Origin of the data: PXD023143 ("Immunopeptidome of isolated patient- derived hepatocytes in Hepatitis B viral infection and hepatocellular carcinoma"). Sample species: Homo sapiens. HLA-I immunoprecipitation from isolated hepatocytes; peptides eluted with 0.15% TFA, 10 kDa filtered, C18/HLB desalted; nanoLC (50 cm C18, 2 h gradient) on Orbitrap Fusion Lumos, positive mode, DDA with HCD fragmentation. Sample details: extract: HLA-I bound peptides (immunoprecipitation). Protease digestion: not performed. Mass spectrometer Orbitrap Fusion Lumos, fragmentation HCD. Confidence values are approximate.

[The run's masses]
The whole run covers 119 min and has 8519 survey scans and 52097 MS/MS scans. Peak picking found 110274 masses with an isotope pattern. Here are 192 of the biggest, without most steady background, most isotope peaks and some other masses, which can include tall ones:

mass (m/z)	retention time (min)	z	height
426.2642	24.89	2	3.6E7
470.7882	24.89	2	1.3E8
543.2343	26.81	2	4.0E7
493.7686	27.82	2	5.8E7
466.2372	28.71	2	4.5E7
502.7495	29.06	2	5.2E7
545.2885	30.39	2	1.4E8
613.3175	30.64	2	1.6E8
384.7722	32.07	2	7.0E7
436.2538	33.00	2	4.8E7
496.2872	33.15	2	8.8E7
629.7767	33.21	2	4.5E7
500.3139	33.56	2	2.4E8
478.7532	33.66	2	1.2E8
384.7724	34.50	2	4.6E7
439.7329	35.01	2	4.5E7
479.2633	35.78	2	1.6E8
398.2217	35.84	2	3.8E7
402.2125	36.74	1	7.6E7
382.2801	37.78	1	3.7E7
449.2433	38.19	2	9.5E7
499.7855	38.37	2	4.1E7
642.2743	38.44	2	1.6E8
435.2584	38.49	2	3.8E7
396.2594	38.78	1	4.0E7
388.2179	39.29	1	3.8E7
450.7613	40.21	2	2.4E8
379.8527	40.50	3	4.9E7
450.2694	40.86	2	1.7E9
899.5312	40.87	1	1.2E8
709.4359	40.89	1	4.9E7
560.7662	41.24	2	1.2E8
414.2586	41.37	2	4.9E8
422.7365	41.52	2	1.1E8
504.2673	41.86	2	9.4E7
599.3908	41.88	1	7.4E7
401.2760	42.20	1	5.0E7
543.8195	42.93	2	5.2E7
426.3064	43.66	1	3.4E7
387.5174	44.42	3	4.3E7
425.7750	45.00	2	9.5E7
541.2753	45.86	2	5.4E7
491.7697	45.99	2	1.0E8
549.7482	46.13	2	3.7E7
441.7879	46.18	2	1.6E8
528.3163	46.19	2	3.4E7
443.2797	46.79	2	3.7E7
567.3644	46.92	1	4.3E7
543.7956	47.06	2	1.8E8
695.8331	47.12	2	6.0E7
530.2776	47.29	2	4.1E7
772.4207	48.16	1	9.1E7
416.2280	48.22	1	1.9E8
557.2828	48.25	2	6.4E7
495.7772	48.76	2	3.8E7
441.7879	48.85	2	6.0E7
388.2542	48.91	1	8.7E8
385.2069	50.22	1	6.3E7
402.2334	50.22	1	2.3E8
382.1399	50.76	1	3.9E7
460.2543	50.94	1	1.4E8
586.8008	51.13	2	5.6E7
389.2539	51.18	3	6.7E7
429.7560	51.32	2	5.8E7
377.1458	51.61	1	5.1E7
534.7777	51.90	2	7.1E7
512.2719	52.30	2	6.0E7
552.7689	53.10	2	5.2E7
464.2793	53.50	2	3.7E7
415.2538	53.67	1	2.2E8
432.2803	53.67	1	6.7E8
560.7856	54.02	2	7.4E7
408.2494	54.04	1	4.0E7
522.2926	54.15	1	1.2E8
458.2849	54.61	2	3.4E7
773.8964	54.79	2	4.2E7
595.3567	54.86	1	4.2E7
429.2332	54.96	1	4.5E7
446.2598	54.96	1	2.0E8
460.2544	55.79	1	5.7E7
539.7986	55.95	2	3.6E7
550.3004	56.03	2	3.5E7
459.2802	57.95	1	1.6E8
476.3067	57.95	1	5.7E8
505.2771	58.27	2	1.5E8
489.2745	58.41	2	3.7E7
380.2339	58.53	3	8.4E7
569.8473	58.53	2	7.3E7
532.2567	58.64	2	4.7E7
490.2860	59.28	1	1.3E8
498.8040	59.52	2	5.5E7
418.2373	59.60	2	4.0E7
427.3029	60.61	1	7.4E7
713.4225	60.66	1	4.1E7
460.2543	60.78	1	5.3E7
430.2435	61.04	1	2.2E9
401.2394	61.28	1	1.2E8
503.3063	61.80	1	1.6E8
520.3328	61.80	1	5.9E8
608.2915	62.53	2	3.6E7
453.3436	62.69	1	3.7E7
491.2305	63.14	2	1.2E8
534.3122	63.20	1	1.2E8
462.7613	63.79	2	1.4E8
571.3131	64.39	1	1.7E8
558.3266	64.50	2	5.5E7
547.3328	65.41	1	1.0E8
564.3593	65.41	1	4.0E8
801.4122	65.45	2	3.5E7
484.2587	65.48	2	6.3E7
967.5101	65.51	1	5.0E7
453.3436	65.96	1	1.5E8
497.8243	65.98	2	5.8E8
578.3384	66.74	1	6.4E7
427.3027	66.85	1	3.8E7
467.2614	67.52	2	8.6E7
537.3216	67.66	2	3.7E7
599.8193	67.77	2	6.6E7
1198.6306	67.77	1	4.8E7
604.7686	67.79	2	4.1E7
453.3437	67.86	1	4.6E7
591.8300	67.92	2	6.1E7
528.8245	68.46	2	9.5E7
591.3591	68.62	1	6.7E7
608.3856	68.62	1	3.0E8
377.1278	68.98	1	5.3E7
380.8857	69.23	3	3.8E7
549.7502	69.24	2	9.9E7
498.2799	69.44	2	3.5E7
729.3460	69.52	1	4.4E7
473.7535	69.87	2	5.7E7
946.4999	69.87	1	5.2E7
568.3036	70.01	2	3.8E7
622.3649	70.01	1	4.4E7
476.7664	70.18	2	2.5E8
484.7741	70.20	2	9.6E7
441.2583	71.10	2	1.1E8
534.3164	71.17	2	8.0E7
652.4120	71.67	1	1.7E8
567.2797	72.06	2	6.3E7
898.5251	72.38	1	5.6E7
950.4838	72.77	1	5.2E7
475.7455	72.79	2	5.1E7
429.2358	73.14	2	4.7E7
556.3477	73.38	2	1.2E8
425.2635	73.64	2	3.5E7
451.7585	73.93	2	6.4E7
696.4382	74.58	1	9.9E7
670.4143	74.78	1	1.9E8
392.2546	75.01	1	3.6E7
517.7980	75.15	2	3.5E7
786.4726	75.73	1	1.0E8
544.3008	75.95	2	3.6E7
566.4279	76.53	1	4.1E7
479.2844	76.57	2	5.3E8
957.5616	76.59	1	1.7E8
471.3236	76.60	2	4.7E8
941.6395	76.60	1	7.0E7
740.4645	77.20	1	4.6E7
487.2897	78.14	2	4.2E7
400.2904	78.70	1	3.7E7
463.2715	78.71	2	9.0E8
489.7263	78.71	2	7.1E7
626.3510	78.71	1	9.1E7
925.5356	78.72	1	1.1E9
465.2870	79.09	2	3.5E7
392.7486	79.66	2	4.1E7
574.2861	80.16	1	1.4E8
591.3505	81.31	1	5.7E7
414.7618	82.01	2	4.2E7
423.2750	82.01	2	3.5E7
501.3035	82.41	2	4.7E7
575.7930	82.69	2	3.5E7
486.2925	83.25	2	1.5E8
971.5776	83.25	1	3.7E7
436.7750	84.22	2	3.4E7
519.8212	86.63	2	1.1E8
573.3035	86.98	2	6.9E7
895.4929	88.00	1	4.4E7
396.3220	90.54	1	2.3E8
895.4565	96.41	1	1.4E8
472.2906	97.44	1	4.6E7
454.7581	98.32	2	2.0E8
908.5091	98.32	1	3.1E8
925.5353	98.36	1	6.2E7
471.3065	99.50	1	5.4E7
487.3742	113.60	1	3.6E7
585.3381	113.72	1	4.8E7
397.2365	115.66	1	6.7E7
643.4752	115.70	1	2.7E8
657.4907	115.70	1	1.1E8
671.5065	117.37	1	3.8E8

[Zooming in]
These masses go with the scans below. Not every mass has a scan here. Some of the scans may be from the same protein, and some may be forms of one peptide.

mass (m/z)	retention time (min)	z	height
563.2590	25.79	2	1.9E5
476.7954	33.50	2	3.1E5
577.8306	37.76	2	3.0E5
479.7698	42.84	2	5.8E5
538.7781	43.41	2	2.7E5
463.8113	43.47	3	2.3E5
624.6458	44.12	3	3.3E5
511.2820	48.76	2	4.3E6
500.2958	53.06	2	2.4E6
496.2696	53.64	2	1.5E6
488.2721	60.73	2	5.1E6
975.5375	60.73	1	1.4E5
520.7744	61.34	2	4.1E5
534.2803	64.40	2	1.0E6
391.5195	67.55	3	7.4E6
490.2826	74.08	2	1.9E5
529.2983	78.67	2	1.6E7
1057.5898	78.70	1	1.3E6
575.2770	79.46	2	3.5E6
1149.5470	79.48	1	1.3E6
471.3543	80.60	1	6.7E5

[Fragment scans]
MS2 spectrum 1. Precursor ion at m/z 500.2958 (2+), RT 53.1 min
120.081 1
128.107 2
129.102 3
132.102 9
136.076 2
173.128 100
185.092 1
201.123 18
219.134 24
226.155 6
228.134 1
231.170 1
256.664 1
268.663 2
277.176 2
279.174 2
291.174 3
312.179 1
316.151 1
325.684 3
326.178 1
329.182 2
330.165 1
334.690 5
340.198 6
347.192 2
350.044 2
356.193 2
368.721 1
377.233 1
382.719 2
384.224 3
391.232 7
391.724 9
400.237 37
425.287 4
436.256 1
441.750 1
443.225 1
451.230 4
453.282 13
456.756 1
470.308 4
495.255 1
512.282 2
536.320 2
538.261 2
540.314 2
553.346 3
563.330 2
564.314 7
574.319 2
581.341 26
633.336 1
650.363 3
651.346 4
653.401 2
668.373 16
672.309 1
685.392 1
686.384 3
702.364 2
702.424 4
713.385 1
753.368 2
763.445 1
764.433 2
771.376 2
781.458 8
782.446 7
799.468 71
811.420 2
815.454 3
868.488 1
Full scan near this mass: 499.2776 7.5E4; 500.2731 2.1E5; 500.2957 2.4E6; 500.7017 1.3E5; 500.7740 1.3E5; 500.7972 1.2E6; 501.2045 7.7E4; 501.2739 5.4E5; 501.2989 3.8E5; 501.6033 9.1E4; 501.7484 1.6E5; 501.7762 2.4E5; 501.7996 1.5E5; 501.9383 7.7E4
Peptide call: SIPKNIQSL (99%)
Protein: CMP-N-acetylneuraminate-beta-galactosamide-alpha-2,3-sialyltransferase 4 (ST3GAL4, Q11206)
What each peak is: 173.128: a2 | 799.468: y7 | 400.237: y7++ | 581.341: internal PKNIQ | 219.134: y2 | 201.123: b2 | 668.373: internal PKNIQS | 453.282: internal IPKN | 132.102: y1 | 391.724: y7-NH3++ | 781.458: b7 | 782.446: y7-NH3 | 391.232: b7++ | 340.198: internal PKN | 226.155: internal PK | 347.192: y3 | 356.193: internal NIQ | 540.314: b5 | 382.719: b7-NH3++ | 329.182: y3-H2O | 653.401: b6 | 574.319: y5 | 764.433: b7-NH3 | 228.134: internal NI | 443.225: internal NIQS | 330.165: y3-NH3 | 685.392: y6-NH3 | 763.445: b7-H2O | 868.488: b8

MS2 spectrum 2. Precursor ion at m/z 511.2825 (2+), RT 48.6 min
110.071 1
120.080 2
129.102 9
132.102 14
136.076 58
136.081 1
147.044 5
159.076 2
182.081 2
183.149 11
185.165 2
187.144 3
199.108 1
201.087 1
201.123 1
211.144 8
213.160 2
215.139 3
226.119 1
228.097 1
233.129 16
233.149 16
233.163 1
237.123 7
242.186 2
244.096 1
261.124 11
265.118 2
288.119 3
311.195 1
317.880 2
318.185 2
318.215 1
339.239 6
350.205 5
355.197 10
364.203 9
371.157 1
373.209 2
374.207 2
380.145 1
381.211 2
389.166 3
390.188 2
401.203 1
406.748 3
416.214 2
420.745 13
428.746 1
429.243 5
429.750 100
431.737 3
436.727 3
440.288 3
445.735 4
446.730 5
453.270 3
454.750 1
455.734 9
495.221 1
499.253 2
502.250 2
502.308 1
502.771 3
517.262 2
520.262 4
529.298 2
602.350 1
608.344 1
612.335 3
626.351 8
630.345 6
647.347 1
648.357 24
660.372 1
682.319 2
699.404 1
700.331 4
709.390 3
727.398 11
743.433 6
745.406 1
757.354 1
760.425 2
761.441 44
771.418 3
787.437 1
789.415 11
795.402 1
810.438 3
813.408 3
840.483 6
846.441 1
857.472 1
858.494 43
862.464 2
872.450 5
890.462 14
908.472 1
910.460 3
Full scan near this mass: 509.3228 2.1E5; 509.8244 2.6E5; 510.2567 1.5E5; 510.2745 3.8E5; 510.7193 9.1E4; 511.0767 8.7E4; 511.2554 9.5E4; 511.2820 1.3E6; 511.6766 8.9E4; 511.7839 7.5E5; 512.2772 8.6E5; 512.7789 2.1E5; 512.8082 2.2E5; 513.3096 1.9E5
Peptide call: YPLKTGETI (99%)
Protein: Phospholipid phosphatase 3 (PLPP3, O14495)
What each peak is: 429.750: y8++ | 136.076: Y immonium | 761.441: y7 | 858.494: y8 | 648.357: y6 | 233.129: a2 | 233.149: y2 | 890.462: b8 | 132.102: y1 | 420.745: y8-H2O++ | 261.124: b2 | 789.415: b7 | 183.149: internal PL-CO | 211.144: internal PL | 626.351: internal PLKTGE | 630.345: y6-H2O | 743.433: y7-H2O | 339.239: internal PLK | 840.483: y8-H2O | 872.450: b8-H2O | 445.735: b8++ | 520.262: y5 | 288.119: internal TGE | 436.727: b8-H2O++ | 502.771: precursor-NH3++ | 440.288: internal PLKT | 389.166: internal TGET | 215.139: y2-H2O | 242.186: internal LK | 416.214: internal KTGE | 374.207: b3 | 862.464: a8 | 502.250: y5-H2O | 159.076: internal TG | 401.203: y4-H2O | 502.308: b4 | 660.372: b6

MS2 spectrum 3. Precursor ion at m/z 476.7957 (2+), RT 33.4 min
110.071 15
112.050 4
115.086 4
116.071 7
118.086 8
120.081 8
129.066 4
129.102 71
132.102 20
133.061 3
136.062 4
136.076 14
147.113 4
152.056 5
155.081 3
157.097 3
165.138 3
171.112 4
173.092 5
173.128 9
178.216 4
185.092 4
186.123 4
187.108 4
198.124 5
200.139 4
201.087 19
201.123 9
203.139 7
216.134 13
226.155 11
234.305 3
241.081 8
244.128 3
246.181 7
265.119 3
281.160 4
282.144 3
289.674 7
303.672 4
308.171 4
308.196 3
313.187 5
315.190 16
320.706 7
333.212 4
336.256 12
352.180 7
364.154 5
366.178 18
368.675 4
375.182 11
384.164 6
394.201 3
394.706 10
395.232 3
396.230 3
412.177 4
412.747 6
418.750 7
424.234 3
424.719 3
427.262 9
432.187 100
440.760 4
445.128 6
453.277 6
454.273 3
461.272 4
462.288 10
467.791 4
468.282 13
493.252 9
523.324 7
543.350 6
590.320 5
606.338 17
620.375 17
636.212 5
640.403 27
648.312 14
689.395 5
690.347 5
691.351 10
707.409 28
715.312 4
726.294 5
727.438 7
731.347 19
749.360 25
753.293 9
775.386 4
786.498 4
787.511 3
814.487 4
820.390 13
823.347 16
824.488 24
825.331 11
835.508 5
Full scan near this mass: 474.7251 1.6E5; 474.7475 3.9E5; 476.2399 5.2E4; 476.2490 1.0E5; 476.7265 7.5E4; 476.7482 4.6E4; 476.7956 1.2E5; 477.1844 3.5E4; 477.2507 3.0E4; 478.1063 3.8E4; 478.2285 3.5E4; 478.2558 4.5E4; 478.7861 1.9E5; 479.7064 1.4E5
Peptide call: KPSPPLSKV (99%)
Protein: Calmin (CLMN, Q96JQ2)
What each peak is: 707.409: b7 | 640.403: y6 | 824.488: y8 | 620.375: b6 | 468.282: precursor-NH3++ | 226.155: b2 | 118.086: y1 | 727.438: y7 | 320.706: y6++ | 246.181: y2 | 412.747: y8++ | 543.350: y5 | 835.508: b8 | 313.187: b3 | 689.395: b7-H2O | 467.791: precursor-H2O++ | 333.212: y3

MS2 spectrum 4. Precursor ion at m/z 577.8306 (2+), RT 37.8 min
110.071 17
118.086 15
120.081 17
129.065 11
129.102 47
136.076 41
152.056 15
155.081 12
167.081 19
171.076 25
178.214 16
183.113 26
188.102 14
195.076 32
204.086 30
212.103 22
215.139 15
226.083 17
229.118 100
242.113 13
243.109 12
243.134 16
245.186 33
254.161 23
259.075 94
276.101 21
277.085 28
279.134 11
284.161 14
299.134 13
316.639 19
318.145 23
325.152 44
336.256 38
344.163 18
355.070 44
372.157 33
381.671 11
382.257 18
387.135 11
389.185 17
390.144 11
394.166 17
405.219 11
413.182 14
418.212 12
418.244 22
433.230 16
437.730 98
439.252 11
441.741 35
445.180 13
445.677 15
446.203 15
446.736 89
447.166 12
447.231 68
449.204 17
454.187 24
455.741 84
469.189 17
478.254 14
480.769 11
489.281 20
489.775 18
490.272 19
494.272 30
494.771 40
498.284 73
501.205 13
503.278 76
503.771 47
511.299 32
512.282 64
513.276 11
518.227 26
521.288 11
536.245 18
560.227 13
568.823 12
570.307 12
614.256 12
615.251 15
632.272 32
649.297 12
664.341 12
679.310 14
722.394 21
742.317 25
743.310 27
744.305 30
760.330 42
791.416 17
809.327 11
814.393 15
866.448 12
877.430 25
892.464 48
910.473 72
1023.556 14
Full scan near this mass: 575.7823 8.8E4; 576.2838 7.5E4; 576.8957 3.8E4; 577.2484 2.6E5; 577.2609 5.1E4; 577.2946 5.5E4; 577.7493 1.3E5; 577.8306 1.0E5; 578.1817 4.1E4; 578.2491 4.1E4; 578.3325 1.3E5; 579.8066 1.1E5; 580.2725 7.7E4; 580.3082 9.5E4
Peptide call: RPKEPNSTIL (95%)
Protein: Plasma membrane ascorbate-dependent reductase CYBRD1 (CYBRD1, Q53TN4)
What each peak is: 446.736: b8-H2O++ | 455.741: b8++ | 503.278: b9-H2O++ | 910.473: b8 | 447.231: b8-NH3++ | 512.282: b9++ | 892.464: b8-H2O | 503.771: b9-NH3++ | 245.186: y2 | 511.299: b4 | 494.272: b4-NH3 | 254.161: b2 | 722.394: b6 | 382.257: b3 | 791.416: b7-H2O | 1023.556: b9 | 299.134: internal PNS | 568.823: precursor-H2O++ | 405.219: b7++

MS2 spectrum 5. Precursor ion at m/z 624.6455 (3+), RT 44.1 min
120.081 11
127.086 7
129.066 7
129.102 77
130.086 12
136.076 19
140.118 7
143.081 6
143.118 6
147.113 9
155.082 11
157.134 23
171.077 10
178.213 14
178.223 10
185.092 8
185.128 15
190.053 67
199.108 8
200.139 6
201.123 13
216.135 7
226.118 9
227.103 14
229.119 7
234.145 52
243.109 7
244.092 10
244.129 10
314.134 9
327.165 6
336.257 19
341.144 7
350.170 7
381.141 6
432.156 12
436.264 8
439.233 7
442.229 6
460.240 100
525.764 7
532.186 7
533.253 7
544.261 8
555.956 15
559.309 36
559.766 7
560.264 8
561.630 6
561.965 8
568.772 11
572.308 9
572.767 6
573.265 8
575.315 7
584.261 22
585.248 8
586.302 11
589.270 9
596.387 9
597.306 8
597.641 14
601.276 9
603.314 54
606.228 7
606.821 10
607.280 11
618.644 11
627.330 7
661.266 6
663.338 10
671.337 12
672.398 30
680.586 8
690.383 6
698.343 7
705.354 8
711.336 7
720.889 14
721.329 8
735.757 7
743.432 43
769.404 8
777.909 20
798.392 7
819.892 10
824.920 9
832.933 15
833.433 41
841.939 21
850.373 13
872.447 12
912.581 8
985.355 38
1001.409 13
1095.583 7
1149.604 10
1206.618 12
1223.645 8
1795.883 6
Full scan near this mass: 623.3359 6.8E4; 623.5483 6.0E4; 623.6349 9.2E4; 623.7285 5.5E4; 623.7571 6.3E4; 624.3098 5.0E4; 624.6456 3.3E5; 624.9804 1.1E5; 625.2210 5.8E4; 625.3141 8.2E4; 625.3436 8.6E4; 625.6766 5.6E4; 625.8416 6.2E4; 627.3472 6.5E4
Peptide call: (ac)-M(ox)QNYKYDKAIVPESK (99%)
Protein: Phospholipid phosphatase 3 (PLPP3, O14495)
What each peak is: 460.240: y4 | 129.102: y1-H2O | 190.053: b1 | 603.314: precursor-CH4SO+++ | 234.145: y2 | 743.432: y7 | 833.433: y14-NH3++ | 559.309: y5 | 672.398: y6 | 157.134: internal AI-CO | 841.939: y14++ | 777.909: y13++ | 136.076: Y immonium | 185.128: internal AI | 832.933: y14-H2O++ | 720.889: y12++ | 227.103: internal PE | 1001.409: b7 | 432.156: b3 | 130.086: y1-NH3 | 618.644: precursor-H2O+++ | 244.129: internal DK | 1149.604: y10 | 819.892: b13++ | 314.134: internal PES | 147.113: y1 | 436.264: y8++ | 561.965: y14+++ isotope | 199.108: internal PE-CO | 769.404: y13-NH3++ | 216.135: y2-H2O | 698.343: b11-NH3++ | 243.109: internal QN | 575.315: y10++ | 442.229: y4-H2O | 200.139: internal KA | 561.630: y14+++

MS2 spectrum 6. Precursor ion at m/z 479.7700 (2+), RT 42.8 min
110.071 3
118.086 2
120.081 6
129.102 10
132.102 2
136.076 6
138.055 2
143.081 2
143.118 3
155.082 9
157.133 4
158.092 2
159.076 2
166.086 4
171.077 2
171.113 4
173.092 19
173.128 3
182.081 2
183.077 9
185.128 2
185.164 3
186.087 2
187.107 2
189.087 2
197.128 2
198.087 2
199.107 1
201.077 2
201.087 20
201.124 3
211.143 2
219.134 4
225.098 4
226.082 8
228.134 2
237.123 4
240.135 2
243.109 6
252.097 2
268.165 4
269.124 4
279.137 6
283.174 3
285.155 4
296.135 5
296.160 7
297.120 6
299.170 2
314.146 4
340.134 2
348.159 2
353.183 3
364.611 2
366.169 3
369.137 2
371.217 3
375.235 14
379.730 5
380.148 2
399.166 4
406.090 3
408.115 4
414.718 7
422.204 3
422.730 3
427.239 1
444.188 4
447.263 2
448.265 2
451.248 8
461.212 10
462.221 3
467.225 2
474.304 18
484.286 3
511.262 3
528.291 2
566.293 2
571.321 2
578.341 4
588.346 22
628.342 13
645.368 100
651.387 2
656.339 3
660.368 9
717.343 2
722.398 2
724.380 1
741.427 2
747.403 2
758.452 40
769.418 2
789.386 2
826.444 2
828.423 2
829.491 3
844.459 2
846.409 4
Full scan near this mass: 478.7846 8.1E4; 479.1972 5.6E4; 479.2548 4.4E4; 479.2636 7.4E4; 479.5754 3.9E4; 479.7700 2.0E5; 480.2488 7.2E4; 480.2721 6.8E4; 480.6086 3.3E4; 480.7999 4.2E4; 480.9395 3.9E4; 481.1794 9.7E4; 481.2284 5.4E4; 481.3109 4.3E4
Peptide call: EALGNVRTV (99%)
Protein: Mitochondrial potassium channel ATP-binding subunit (ABCB8, Q9NUT2)
What each peak is: 645.368: y6 | 758.452: y7 | 588.346: y5 | 201.087: b2 | 173.092: a2 | 474.304: y4 | 375.235: y3 | 628.342: y6-NH3 | 183.077: b2-H2O | 296.160: b3-H2O | 379.730: y7++ | 157.133: internal AL-CO | 219.134: y2 | 285.155: internal LGN | 171.113: internal LG | 353.183: b4-H2O | 143.118: internal LG-CO | 371.217: y7-NH3++ | 201.124: y2-H2O | 829.491: y8 | 571.321: y5-NH3 | 118.086: y1 | 566.293: b6-H2O | 722.398: b7-H2O | 467.225: b5-H2O | 185.128: internal AL | 741.427: y7-NH3 | 427.239: internal GNVR

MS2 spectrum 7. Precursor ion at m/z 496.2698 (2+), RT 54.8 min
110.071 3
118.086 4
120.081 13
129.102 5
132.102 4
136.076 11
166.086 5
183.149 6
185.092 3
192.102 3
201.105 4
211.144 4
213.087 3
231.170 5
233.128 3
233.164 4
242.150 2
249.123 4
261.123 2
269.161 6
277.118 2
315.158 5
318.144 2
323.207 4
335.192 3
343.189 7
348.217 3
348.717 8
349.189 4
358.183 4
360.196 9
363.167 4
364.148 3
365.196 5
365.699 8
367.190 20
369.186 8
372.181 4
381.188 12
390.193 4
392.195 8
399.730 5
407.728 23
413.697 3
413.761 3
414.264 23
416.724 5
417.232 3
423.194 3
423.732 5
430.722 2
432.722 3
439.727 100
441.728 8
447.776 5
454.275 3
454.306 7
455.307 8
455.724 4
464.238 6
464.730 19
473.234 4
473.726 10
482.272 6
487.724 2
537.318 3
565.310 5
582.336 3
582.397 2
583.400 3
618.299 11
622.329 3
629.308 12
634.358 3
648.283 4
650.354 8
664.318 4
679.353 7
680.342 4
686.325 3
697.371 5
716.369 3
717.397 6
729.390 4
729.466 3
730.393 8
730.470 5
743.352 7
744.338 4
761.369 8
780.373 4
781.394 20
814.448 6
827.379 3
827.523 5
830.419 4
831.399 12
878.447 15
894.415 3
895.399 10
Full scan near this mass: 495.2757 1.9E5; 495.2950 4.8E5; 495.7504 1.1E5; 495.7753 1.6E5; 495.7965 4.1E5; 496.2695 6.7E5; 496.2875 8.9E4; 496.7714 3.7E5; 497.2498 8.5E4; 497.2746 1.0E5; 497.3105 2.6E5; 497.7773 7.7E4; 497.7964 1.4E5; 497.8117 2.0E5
Peptide call: IPMGKSM(ox)LV (60%) or IPM(ox)GKSMLV (35%)
Too few site-determining ions to place the modification firmly.
Protein: Insulin-like growth factor 2 (IGF2, P01344)
What each peak is, taking the likeliest candidate: 439.727: y8++ | 407.728: y8-CH4SO++ | 781.394: y7 | 878.447: y8 | 381.188: b7++ | 360.196: y3-H2O | 761.369: b7 | 650.354: y6 | 743.352: b7-H2O | 717.397: y7-CH4SO | 183.149: a2 | 814.448: y8-CH4SO | 231.170: y2 | 697.371: b7-CH4SO | 372.181: b7-H2O++ | 118.086: y1 | 363.167: internal KSM(ox) | 744.338: b7-NH3 | 211.144: b2 | 648.283: internal PMGKSM(ox) | 430.722: y8-H2O++

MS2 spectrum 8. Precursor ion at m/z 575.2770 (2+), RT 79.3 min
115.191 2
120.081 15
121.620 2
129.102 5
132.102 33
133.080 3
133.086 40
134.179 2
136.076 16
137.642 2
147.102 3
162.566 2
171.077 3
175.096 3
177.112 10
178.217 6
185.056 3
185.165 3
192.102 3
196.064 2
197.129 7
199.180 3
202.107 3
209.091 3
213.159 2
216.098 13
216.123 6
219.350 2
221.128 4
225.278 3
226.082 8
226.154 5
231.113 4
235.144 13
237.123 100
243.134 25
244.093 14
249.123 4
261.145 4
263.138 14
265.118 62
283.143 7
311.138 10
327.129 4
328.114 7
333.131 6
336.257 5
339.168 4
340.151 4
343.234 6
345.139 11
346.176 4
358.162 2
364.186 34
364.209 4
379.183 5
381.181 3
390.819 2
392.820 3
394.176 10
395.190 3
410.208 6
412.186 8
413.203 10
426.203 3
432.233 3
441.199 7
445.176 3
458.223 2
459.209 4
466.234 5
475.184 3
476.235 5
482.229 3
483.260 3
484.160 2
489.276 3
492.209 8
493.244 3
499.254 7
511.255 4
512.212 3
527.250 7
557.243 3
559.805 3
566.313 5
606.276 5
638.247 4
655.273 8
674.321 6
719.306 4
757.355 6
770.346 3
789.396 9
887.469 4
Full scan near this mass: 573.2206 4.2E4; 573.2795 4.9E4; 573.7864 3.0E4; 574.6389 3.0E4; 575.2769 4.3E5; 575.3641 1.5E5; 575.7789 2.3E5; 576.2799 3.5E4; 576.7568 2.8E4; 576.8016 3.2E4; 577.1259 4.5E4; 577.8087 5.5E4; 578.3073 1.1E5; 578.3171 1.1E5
Peptide call: TYVYFTNEL (99%)
Protein: Tumor necrosis factor ligand superfamily member 10 (TNFSF10, P50591)
What each peak is: 237.123: a2 | 265.118: b2 | 364.186: b3 | 132.102: y1 | 243.134: y2-H2O | 136.076: Y immonium | 120.081: F immonium | 263.138: internal YV | 244.093: internal NE | 216.098: internal TN | 235.144: internal YV-CO | 345.139: internal TNE | 311.138: internal YF | 394.176: internal YFT-H2O | 492.209: internal FTNE | 412.186: internal YFT | 226.082: internal NE-H2O | 283.143: internal YF-CO | 527.250: b4 | 499.254: a4 | 757.355: b6-H2O | 410.208: internal VYF | 674.321: b5 | 476.235: y4 | 606.276: y5-NH3 | 261.145: y2 | 346.176: b3-H2O | 249.123: internal FT | 511.255: internal VYFT | 459.209: y4-NH3 | 231.113: internal FT-H2O | 221.128: internal FT-CO | 327.129: internal TNE-H2O | 426.203: internal YVY | 458.223: y4-H2O | 358.162: y3-NH3

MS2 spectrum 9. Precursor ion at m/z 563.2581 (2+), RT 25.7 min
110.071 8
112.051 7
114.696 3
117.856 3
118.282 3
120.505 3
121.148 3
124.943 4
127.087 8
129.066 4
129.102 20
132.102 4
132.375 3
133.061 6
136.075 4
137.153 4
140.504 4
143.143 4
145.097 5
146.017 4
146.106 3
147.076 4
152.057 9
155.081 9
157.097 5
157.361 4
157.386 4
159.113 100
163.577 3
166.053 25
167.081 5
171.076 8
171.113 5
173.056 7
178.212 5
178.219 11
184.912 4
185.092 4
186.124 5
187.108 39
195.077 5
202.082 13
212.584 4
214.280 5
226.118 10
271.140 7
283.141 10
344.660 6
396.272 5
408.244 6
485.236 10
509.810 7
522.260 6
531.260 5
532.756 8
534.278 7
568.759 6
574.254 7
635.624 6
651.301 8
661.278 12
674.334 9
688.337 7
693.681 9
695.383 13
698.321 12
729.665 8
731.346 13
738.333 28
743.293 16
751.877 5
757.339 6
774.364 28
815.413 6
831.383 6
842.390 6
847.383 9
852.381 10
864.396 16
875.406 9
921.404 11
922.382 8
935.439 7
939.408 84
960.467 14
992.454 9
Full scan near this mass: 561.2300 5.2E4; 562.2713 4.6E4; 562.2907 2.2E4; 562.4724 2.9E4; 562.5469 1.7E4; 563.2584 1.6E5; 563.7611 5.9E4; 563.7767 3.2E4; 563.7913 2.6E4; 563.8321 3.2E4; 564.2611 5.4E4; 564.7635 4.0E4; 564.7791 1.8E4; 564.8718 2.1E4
Peptide call: SVSNSEKDIM(ox) (99%)
Protein: Cathepsin B (CTSB, P07858)
What each peak is: 159.113: a2 | 939.408: y8 | 187.108: b2 | 738.333: y6 | 166.053: y1 | 960.467: b9 | 921.404: y8-H2O | 852.381: y7 | 875.406: y8-CH4SO | 847.383: b8 | 674.334: y6-CH4SO | 651.301: y5 | 922.382: y8-NH3 | 522.260: y4 | 531.260: precursor-CH4SO++

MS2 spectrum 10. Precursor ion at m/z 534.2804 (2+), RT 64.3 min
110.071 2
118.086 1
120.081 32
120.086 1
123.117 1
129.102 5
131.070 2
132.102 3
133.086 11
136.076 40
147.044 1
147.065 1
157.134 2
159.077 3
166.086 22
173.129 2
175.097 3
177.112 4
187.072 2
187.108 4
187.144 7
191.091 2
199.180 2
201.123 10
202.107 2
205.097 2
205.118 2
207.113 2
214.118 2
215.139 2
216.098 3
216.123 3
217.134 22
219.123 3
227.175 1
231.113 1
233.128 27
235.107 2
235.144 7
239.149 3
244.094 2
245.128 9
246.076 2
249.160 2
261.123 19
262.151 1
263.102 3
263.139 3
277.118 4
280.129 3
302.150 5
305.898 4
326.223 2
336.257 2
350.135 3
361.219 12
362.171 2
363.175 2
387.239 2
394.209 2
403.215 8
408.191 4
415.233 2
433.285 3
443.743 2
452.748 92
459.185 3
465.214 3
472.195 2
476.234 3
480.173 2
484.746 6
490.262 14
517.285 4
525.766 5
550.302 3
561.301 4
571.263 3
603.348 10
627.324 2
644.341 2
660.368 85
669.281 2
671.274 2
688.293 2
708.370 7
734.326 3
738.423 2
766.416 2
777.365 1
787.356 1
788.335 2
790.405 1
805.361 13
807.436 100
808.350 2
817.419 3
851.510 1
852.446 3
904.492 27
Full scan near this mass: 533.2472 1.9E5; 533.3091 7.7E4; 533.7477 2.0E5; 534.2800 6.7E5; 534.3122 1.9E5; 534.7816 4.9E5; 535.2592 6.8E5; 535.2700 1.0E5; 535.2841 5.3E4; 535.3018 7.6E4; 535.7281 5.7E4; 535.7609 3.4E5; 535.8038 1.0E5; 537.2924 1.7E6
Peptide call: YPFGLESRV (98%)
Protein: S-methylmethionine--homocysteine S-methyltransferase BHMT2 (BHMT2, Q9H2M3)
What each peak is: 807.436: y7 | 452.748: y8++ | 660.368: y6 | 136.076: Y immonium | 120.081: F immonium | 233.128: a2 | 904.492: y8 | 217.134: internal PF-CO | 261.123: b2 | 490.262: y4 | 361.219: y3 | 603.348: y5 | 245.128: internal PF | 525.766: precursor-NH3++ | 302.150: internal PFG | 408.191: b3 | 465.214: b4 | 205.097: internal FG | 415.233: internal PFGL | 443.743: y8-H2O++ | 118.086: y1 | 790.405: y7-NH3

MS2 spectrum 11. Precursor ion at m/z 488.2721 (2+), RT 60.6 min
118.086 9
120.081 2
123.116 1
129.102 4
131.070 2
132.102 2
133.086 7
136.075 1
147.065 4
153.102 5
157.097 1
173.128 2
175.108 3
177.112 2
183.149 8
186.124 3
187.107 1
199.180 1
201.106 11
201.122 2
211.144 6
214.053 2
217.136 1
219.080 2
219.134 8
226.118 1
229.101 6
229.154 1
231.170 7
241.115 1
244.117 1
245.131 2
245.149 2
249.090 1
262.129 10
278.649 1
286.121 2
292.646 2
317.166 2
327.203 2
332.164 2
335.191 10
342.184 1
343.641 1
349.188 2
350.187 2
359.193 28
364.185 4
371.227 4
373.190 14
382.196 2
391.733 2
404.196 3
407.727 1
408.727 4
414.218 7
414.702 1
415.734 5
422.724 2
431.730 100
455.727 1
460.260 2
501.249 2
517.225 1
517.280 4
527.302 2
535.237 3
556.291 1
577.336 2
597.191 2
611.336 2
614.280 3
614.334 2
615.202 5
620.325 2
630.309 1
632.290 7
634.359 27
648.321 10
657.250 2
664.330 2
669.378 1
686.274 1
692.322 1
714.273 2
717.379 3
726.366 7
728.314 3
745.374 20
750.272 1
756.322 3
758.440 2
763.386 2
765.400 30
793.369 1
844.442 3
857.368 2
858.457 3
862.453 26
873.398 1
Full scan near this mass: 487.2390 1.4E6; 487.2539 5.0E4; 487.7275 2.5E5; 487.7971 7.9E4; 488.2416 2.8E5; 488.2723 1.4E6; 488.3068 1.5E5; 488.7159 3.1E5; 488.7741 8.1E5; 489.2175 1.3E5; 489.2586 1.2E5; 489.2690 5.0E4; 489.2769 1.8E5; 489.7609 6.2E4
Peptide call: IPMGKSMLV (99%)
Protein: Insulin-like growth factor 2 (IGF2, P01344)
What each peak is: 431.730: y8++ | 765.400: y7 | 634.359: y6 | 862.453: y8 | 745.374: b7 | 373.190: b7++ | 201.106: internal PM-CO | 118.086: y1 | 183.149: a2 | 414.218: internal PMGK | 632.290: internal PMGKSM | 231.170: y2 | 229.101: internal PM | 211.144: b2 | 364.185: b7-H2O++ | 717.379: a7 | 858.457: b8 | 186.124: internal GK | 404.196: internal MGKS | 844.442: y8-H2O | 501.249: internal PMGKS | 219.080: internal SM | 422.724: y8-H2O++ | 527.302: b5 | 317.166: internal MGK | 245.131: internal ML | 460.260: internal KSML | 614.334: b6 | 332.164: internal SML | 577.336: y5 | 286.121: internal PMG | 342.184: b3 | 217.136: internal ML-CO

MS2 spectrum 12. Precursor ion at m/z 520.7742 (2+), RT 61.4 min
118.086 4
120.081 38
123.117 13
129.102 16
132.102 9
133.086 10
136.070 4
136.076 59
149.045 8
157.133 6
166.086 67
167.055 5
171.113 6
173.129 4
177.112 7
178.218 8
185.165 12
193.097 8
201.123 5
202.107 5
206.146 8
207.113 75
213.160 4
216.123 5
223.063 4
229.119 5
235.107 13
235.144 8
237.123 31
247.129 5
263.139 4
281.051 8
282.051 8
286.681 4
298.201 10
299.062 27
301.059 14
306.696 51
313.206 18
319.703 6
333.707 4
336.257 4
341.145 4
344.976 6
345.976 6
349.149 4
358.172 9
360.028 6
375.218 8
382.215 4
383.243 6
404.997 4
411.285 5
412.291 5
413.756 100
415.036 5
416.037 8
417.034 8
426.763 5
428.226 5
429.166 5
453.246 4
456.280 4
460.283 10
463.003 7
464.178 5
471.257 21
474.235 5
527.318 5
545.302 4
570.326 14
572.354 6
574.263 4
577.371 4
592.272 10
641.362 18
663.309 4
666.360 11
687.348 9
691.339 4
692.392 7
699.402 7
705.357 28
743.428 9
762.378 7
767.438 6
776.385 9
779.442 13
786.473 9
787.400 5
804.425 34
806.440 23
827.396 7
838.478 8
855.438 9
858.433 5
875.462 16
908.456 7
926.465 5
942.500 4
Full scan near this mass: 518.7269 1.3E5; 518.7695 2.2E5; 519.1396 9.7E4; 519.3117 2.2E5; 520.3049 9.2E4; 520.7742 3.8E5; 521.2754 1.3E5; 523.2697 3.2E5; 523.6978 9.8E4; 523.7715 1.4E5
Peptide call: AYNDKIVAF (99%)
Protein: E3 ubiquitin-protein ligase HECW2 (HECW2, Q9P2P5) (or a close relative)
What each peak is: 207.113: a2 | 166.086: y1 | 136.076: Y immonium | 120.081: F immonium | 804.425: b7 | 237.123: y2 | 705.357: b6 | 806.440: y7 | 471.257: internal NDKI | 875.462: b8 | 235.107: b2 | 592.272: b5 | 687.348: b6-H2O | 358.172: internal NDK | 692.392: y6 | 412.291: internal KIVA | 858.433: b8-NH3 | 787.400: b7-NH3 | 464.178: b4 | 577.371: y5 | 349.149: b3 | 574.263: b5-H2O | 456.280: internal DKIV

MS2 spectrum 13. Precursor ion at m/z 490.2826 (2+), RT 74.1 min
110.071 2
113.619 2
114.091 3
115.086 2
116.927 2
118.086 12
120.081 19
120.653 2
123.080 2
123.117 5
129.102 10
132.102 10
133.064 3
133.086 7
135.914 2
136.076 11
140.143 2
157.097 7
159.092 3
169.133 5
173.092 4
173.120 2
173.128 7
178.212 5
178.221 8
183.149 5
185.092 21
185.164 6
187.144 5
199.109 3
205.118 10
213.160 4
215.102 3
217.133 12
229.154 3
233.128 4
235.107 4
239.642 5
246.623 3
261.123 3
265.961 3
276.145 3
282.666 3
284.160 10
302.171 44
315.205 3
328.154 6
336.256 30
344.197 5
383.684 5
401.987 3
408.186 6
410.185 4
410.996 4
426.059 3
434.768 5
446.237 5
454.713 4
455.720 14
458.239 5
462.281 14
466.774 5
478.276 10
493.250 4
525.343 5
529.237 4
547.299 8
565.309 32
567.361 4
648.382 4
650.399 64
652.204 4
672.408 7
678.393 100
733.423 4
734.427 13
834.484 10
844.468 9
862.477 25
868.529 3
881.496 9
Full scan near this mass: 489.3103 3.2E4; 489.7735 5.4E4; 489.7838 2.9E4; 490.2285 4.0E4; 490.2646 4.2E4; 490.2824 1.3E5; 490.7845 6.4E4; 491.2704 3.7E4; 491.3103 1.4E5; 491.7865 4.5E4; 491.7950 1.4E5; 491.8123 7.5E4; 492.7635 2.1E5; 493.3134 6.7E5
Peptide call: (pyro)-QPLRSLPSV (99%)
Protein: E3 ubiquitin-protein ligase HECW2 (HECW2, Q9P2P5)
What each peak is: 678.393: b6 | 650.399: a6 | 302.171: y3 | 565.309: b5 | 862.477: b8 | 118.086: y1 | 284.160: y3-H2O | 478.276: b4 | 205.118: y2 | 834.484: a8 | 844.468: b8-H2O | 547.299: b5-H2O | 434.768: y8++ | 239.642: b4++ | 567.361: internal PLRSL | 868.529: y8

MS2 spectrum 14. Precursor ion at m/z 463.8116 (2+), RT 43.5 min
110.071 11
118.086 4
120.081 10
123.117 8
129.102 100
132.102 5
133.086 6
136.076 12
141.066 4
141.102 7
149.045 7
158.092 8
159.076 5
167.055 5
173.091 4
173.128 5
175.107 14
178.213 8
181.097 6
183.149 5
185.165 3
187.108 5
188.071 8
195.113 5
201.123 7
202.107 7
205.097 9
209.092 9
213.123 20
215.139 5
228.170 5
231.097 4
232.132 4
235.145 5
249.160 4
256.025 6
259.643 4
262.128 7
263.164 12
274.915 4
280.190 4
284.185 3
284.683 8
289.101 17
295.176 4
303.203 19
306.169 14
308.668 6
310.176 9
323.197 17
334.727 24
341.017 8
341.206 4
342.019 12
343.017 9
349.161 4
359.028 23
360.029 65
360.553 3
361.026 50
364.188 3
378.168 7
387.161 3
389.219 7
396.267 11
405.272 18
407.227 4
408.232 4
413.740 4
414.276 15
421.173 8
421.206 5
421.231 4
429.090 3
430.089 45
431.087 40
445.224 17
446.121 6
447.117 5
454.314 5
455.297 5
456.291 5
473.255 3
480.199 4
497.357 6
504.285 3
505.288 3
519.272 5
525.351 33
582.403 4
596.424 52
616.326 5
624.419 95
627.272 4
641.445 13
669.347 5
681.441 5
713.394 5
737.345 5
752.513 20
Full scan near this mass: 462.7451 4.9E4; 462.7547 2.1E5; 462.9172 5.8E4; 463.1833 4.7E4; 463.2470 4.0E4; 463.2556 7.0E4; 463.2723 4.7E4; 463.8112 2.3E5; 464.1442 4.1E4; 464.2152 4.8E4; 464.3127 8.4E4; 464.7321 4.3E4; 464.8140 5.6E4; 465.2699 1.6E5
Peptide call: RLIAAVKGV (80%)
Protein: Sorting nexin-2 (SNX2, O60749), if the peptide is right
What each peak is: 624.419: b6 | 596.424: a6 | 525.351: b5 | 752.513: b7 | 303.203: y3 | 405.272: b8++ | 175.107: y2 | 396.267: b8-H2O++ | 497.357: a5 | 454.314: b4 | 455.297: precursor-NH3++ | 118.086: y1

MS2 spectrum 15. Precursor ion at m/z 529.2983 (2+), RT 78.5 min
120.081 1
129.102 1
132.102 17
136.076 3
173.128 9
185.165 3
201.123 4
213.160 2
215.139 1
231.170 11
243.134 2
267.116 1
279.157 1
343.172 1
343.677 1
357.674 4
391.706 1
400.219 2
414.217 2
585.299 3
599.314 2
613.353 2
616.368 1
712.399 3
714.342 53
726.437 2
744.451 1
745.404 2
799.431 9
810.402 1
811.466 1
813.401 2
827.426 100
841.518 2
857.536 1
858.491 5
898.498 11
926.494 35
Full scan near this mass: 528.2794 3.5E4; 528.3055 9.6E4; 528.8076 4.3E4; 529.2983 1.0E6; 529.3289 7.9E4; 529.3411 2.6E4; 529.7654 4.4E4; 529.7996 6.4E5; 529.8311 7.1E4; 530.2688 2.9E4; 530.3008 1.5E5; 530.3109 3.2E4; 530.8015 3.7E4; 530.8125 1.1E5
Peptide call: DARELELVI (99%)
Protein: E3 ubiquitin-protein ligase HECW2 (HECW2, Q9P2P5) (or a close relative)
What each peak is: 827.426: b7 | 714.342: b6 | 926.494: b8 | 132.102: y1 | 898.498: a8 | 231.170: y2 | 799.431: a7 | 357.674: b6++ | 585.299: b5 | 414.217: b7++ | 243.134: internal EL | 213.160: y2-H2O | 215.139: internal EL-CO | 343.172: b3 | 810.402: b7-NH3

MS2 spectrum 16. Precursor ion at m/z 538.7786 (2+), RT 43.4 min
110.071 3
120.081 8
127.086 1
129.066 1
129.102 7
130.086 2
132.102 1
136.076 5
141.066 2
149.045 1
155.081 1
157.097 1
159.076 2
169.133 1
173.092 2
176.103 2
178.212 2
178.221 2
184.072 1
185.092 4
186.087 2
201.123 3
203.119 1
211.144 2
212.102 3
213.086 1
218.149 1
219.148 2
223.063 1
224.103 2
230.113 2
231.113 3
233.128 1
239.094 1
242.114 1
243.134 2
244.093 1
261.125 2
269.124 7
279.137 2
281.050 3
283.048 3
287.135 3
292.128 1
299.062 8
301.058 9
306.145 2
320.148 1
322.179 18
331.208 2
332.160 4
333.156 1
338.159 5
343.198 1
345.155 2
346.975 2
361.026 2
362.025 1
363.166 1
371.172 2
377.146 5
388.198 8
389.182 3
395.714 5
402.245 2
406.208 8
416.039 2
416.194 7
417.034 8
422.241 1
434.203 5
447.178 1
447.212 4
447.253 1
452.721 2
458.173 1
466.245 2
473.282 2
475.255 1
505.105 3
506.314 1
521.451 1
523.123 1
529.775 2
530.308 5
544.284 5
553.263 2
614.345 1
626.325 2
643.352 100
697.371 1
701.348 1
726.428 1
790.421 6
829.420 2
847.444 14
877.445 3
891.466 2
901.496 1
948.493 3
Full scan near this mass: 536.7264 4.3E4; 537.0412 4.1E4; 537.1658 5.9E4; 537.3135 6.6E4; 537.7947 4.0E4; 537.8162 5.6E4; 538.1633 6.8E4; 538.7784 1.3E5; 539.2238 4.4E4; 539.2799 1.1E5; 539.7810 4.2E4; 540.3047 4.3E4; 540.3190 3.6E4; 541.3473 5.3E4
Peptide call: GATGFPGSAGRV (99%)
Protein: Collagen alpha-2(V) chain (COL5A2, P05997)
What each peak is: 643.352: y7 | 322.179: y7++ | 847.444: y9 | 120.081: F immonium | 406.208: a5 | 416.194: b5-H2O | 269.124: b4-H2O | 790.421: y8 | 434.203: b5 | 395.714: y8++ | 389.182: internal FPGS | 212.102: b3-H2O | 948.493: y10 | 287.135: b4 | 402.245: y4 | 230.113: b3 | 306.145: internal TGF | 159.076: internal TG | 173.092: internal AT | 626.325: y7-NH3 | 331.208: y3 | 224.103: internal PGS-H2O | 529.775: precursor-H2O++ | 141.066: internal TG-H2O | 127.086: internal PG-CO | 155.081: internal PG | 242.114: internal PGS | 129.066: b2

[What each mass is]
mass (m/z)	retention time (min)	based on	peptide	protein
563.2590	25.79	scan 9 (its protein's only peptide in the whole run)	SVSNSEKDIM(ox)	CTSB (rests on one peptide)
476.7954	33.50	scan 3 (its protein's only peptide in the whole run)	KPSPPLSKV	CLMN (rests on one peptide)
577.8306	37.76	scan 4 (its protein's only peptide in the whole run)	RPKEPNSTIL	CYBRD1 (rests on one peptide)
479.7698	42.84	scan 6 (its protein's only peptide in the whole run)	EALGNVRTV	ABCB8 (rests on one peptide)
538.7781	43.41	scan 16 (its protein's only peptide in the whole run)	GATGFPGSAGRV	COL5A2 (rests on one peptide)
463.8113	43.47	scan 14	RLIAAVKGV (uncertain)	SNX2, if the peptide is right
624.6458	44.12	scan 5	(ac)-M(ox)QNYKYDKAIVPESK	PLPP3
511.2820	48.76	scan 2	YPLKTGETI	PLPP3
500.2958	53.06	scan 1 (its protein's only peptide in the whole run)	SIPKNIQSL	ST3GAL4 (rests on one peptide)
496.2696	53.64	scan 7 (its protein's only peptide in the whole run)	IPMGKSM(ox)LV (site uncertain)	IGF2 (rests on one peptide)
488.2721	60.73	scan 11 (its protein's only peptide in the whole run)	IPMGKSMLV	IGF2 (rests on one peptide)
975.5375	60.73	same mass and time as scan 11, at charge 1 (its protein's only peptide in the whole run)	IPMGKSMLV	IGF2 (rests on one peptide)
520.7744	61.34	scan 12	AYNDKIVAF	HECW2 (or a close relative)
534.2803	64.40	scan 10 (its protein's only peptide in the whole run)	YPFGLESRV	BHMT2 (rests on one peptide)
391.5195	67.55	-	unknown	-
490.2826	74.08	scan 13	(pyro)-QPLRSLPSV	HECW2
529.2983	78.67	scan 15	DARELELVI	HECW2 (or a close relative)
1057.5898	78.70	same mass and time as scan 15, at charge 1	DARELELVI	HECW2 (or a close relative)
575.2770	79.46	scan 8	TYVYFTNEL	TNFSF10
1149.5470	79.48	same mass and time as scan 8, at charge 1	TYVYFTNEL	TNFSF10
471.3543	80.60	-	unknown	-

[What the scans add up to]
- Scans 2 and 5: 2 peptides of Phospholipid phosphatase 3 (PLPP3, O14495). These scans cover residues 1-15 and 75-83 of its 311 residues.
- Scans 12, 13 and 15: 3 peptides of E3 ubiquitin-protein ligase HECW2 (HECW2, Q9P2P5). These scans cover residues 787-795, 1080-1088 and 1442-1450 of its 1572 residues. 2 of the peptides could also come from a close relative.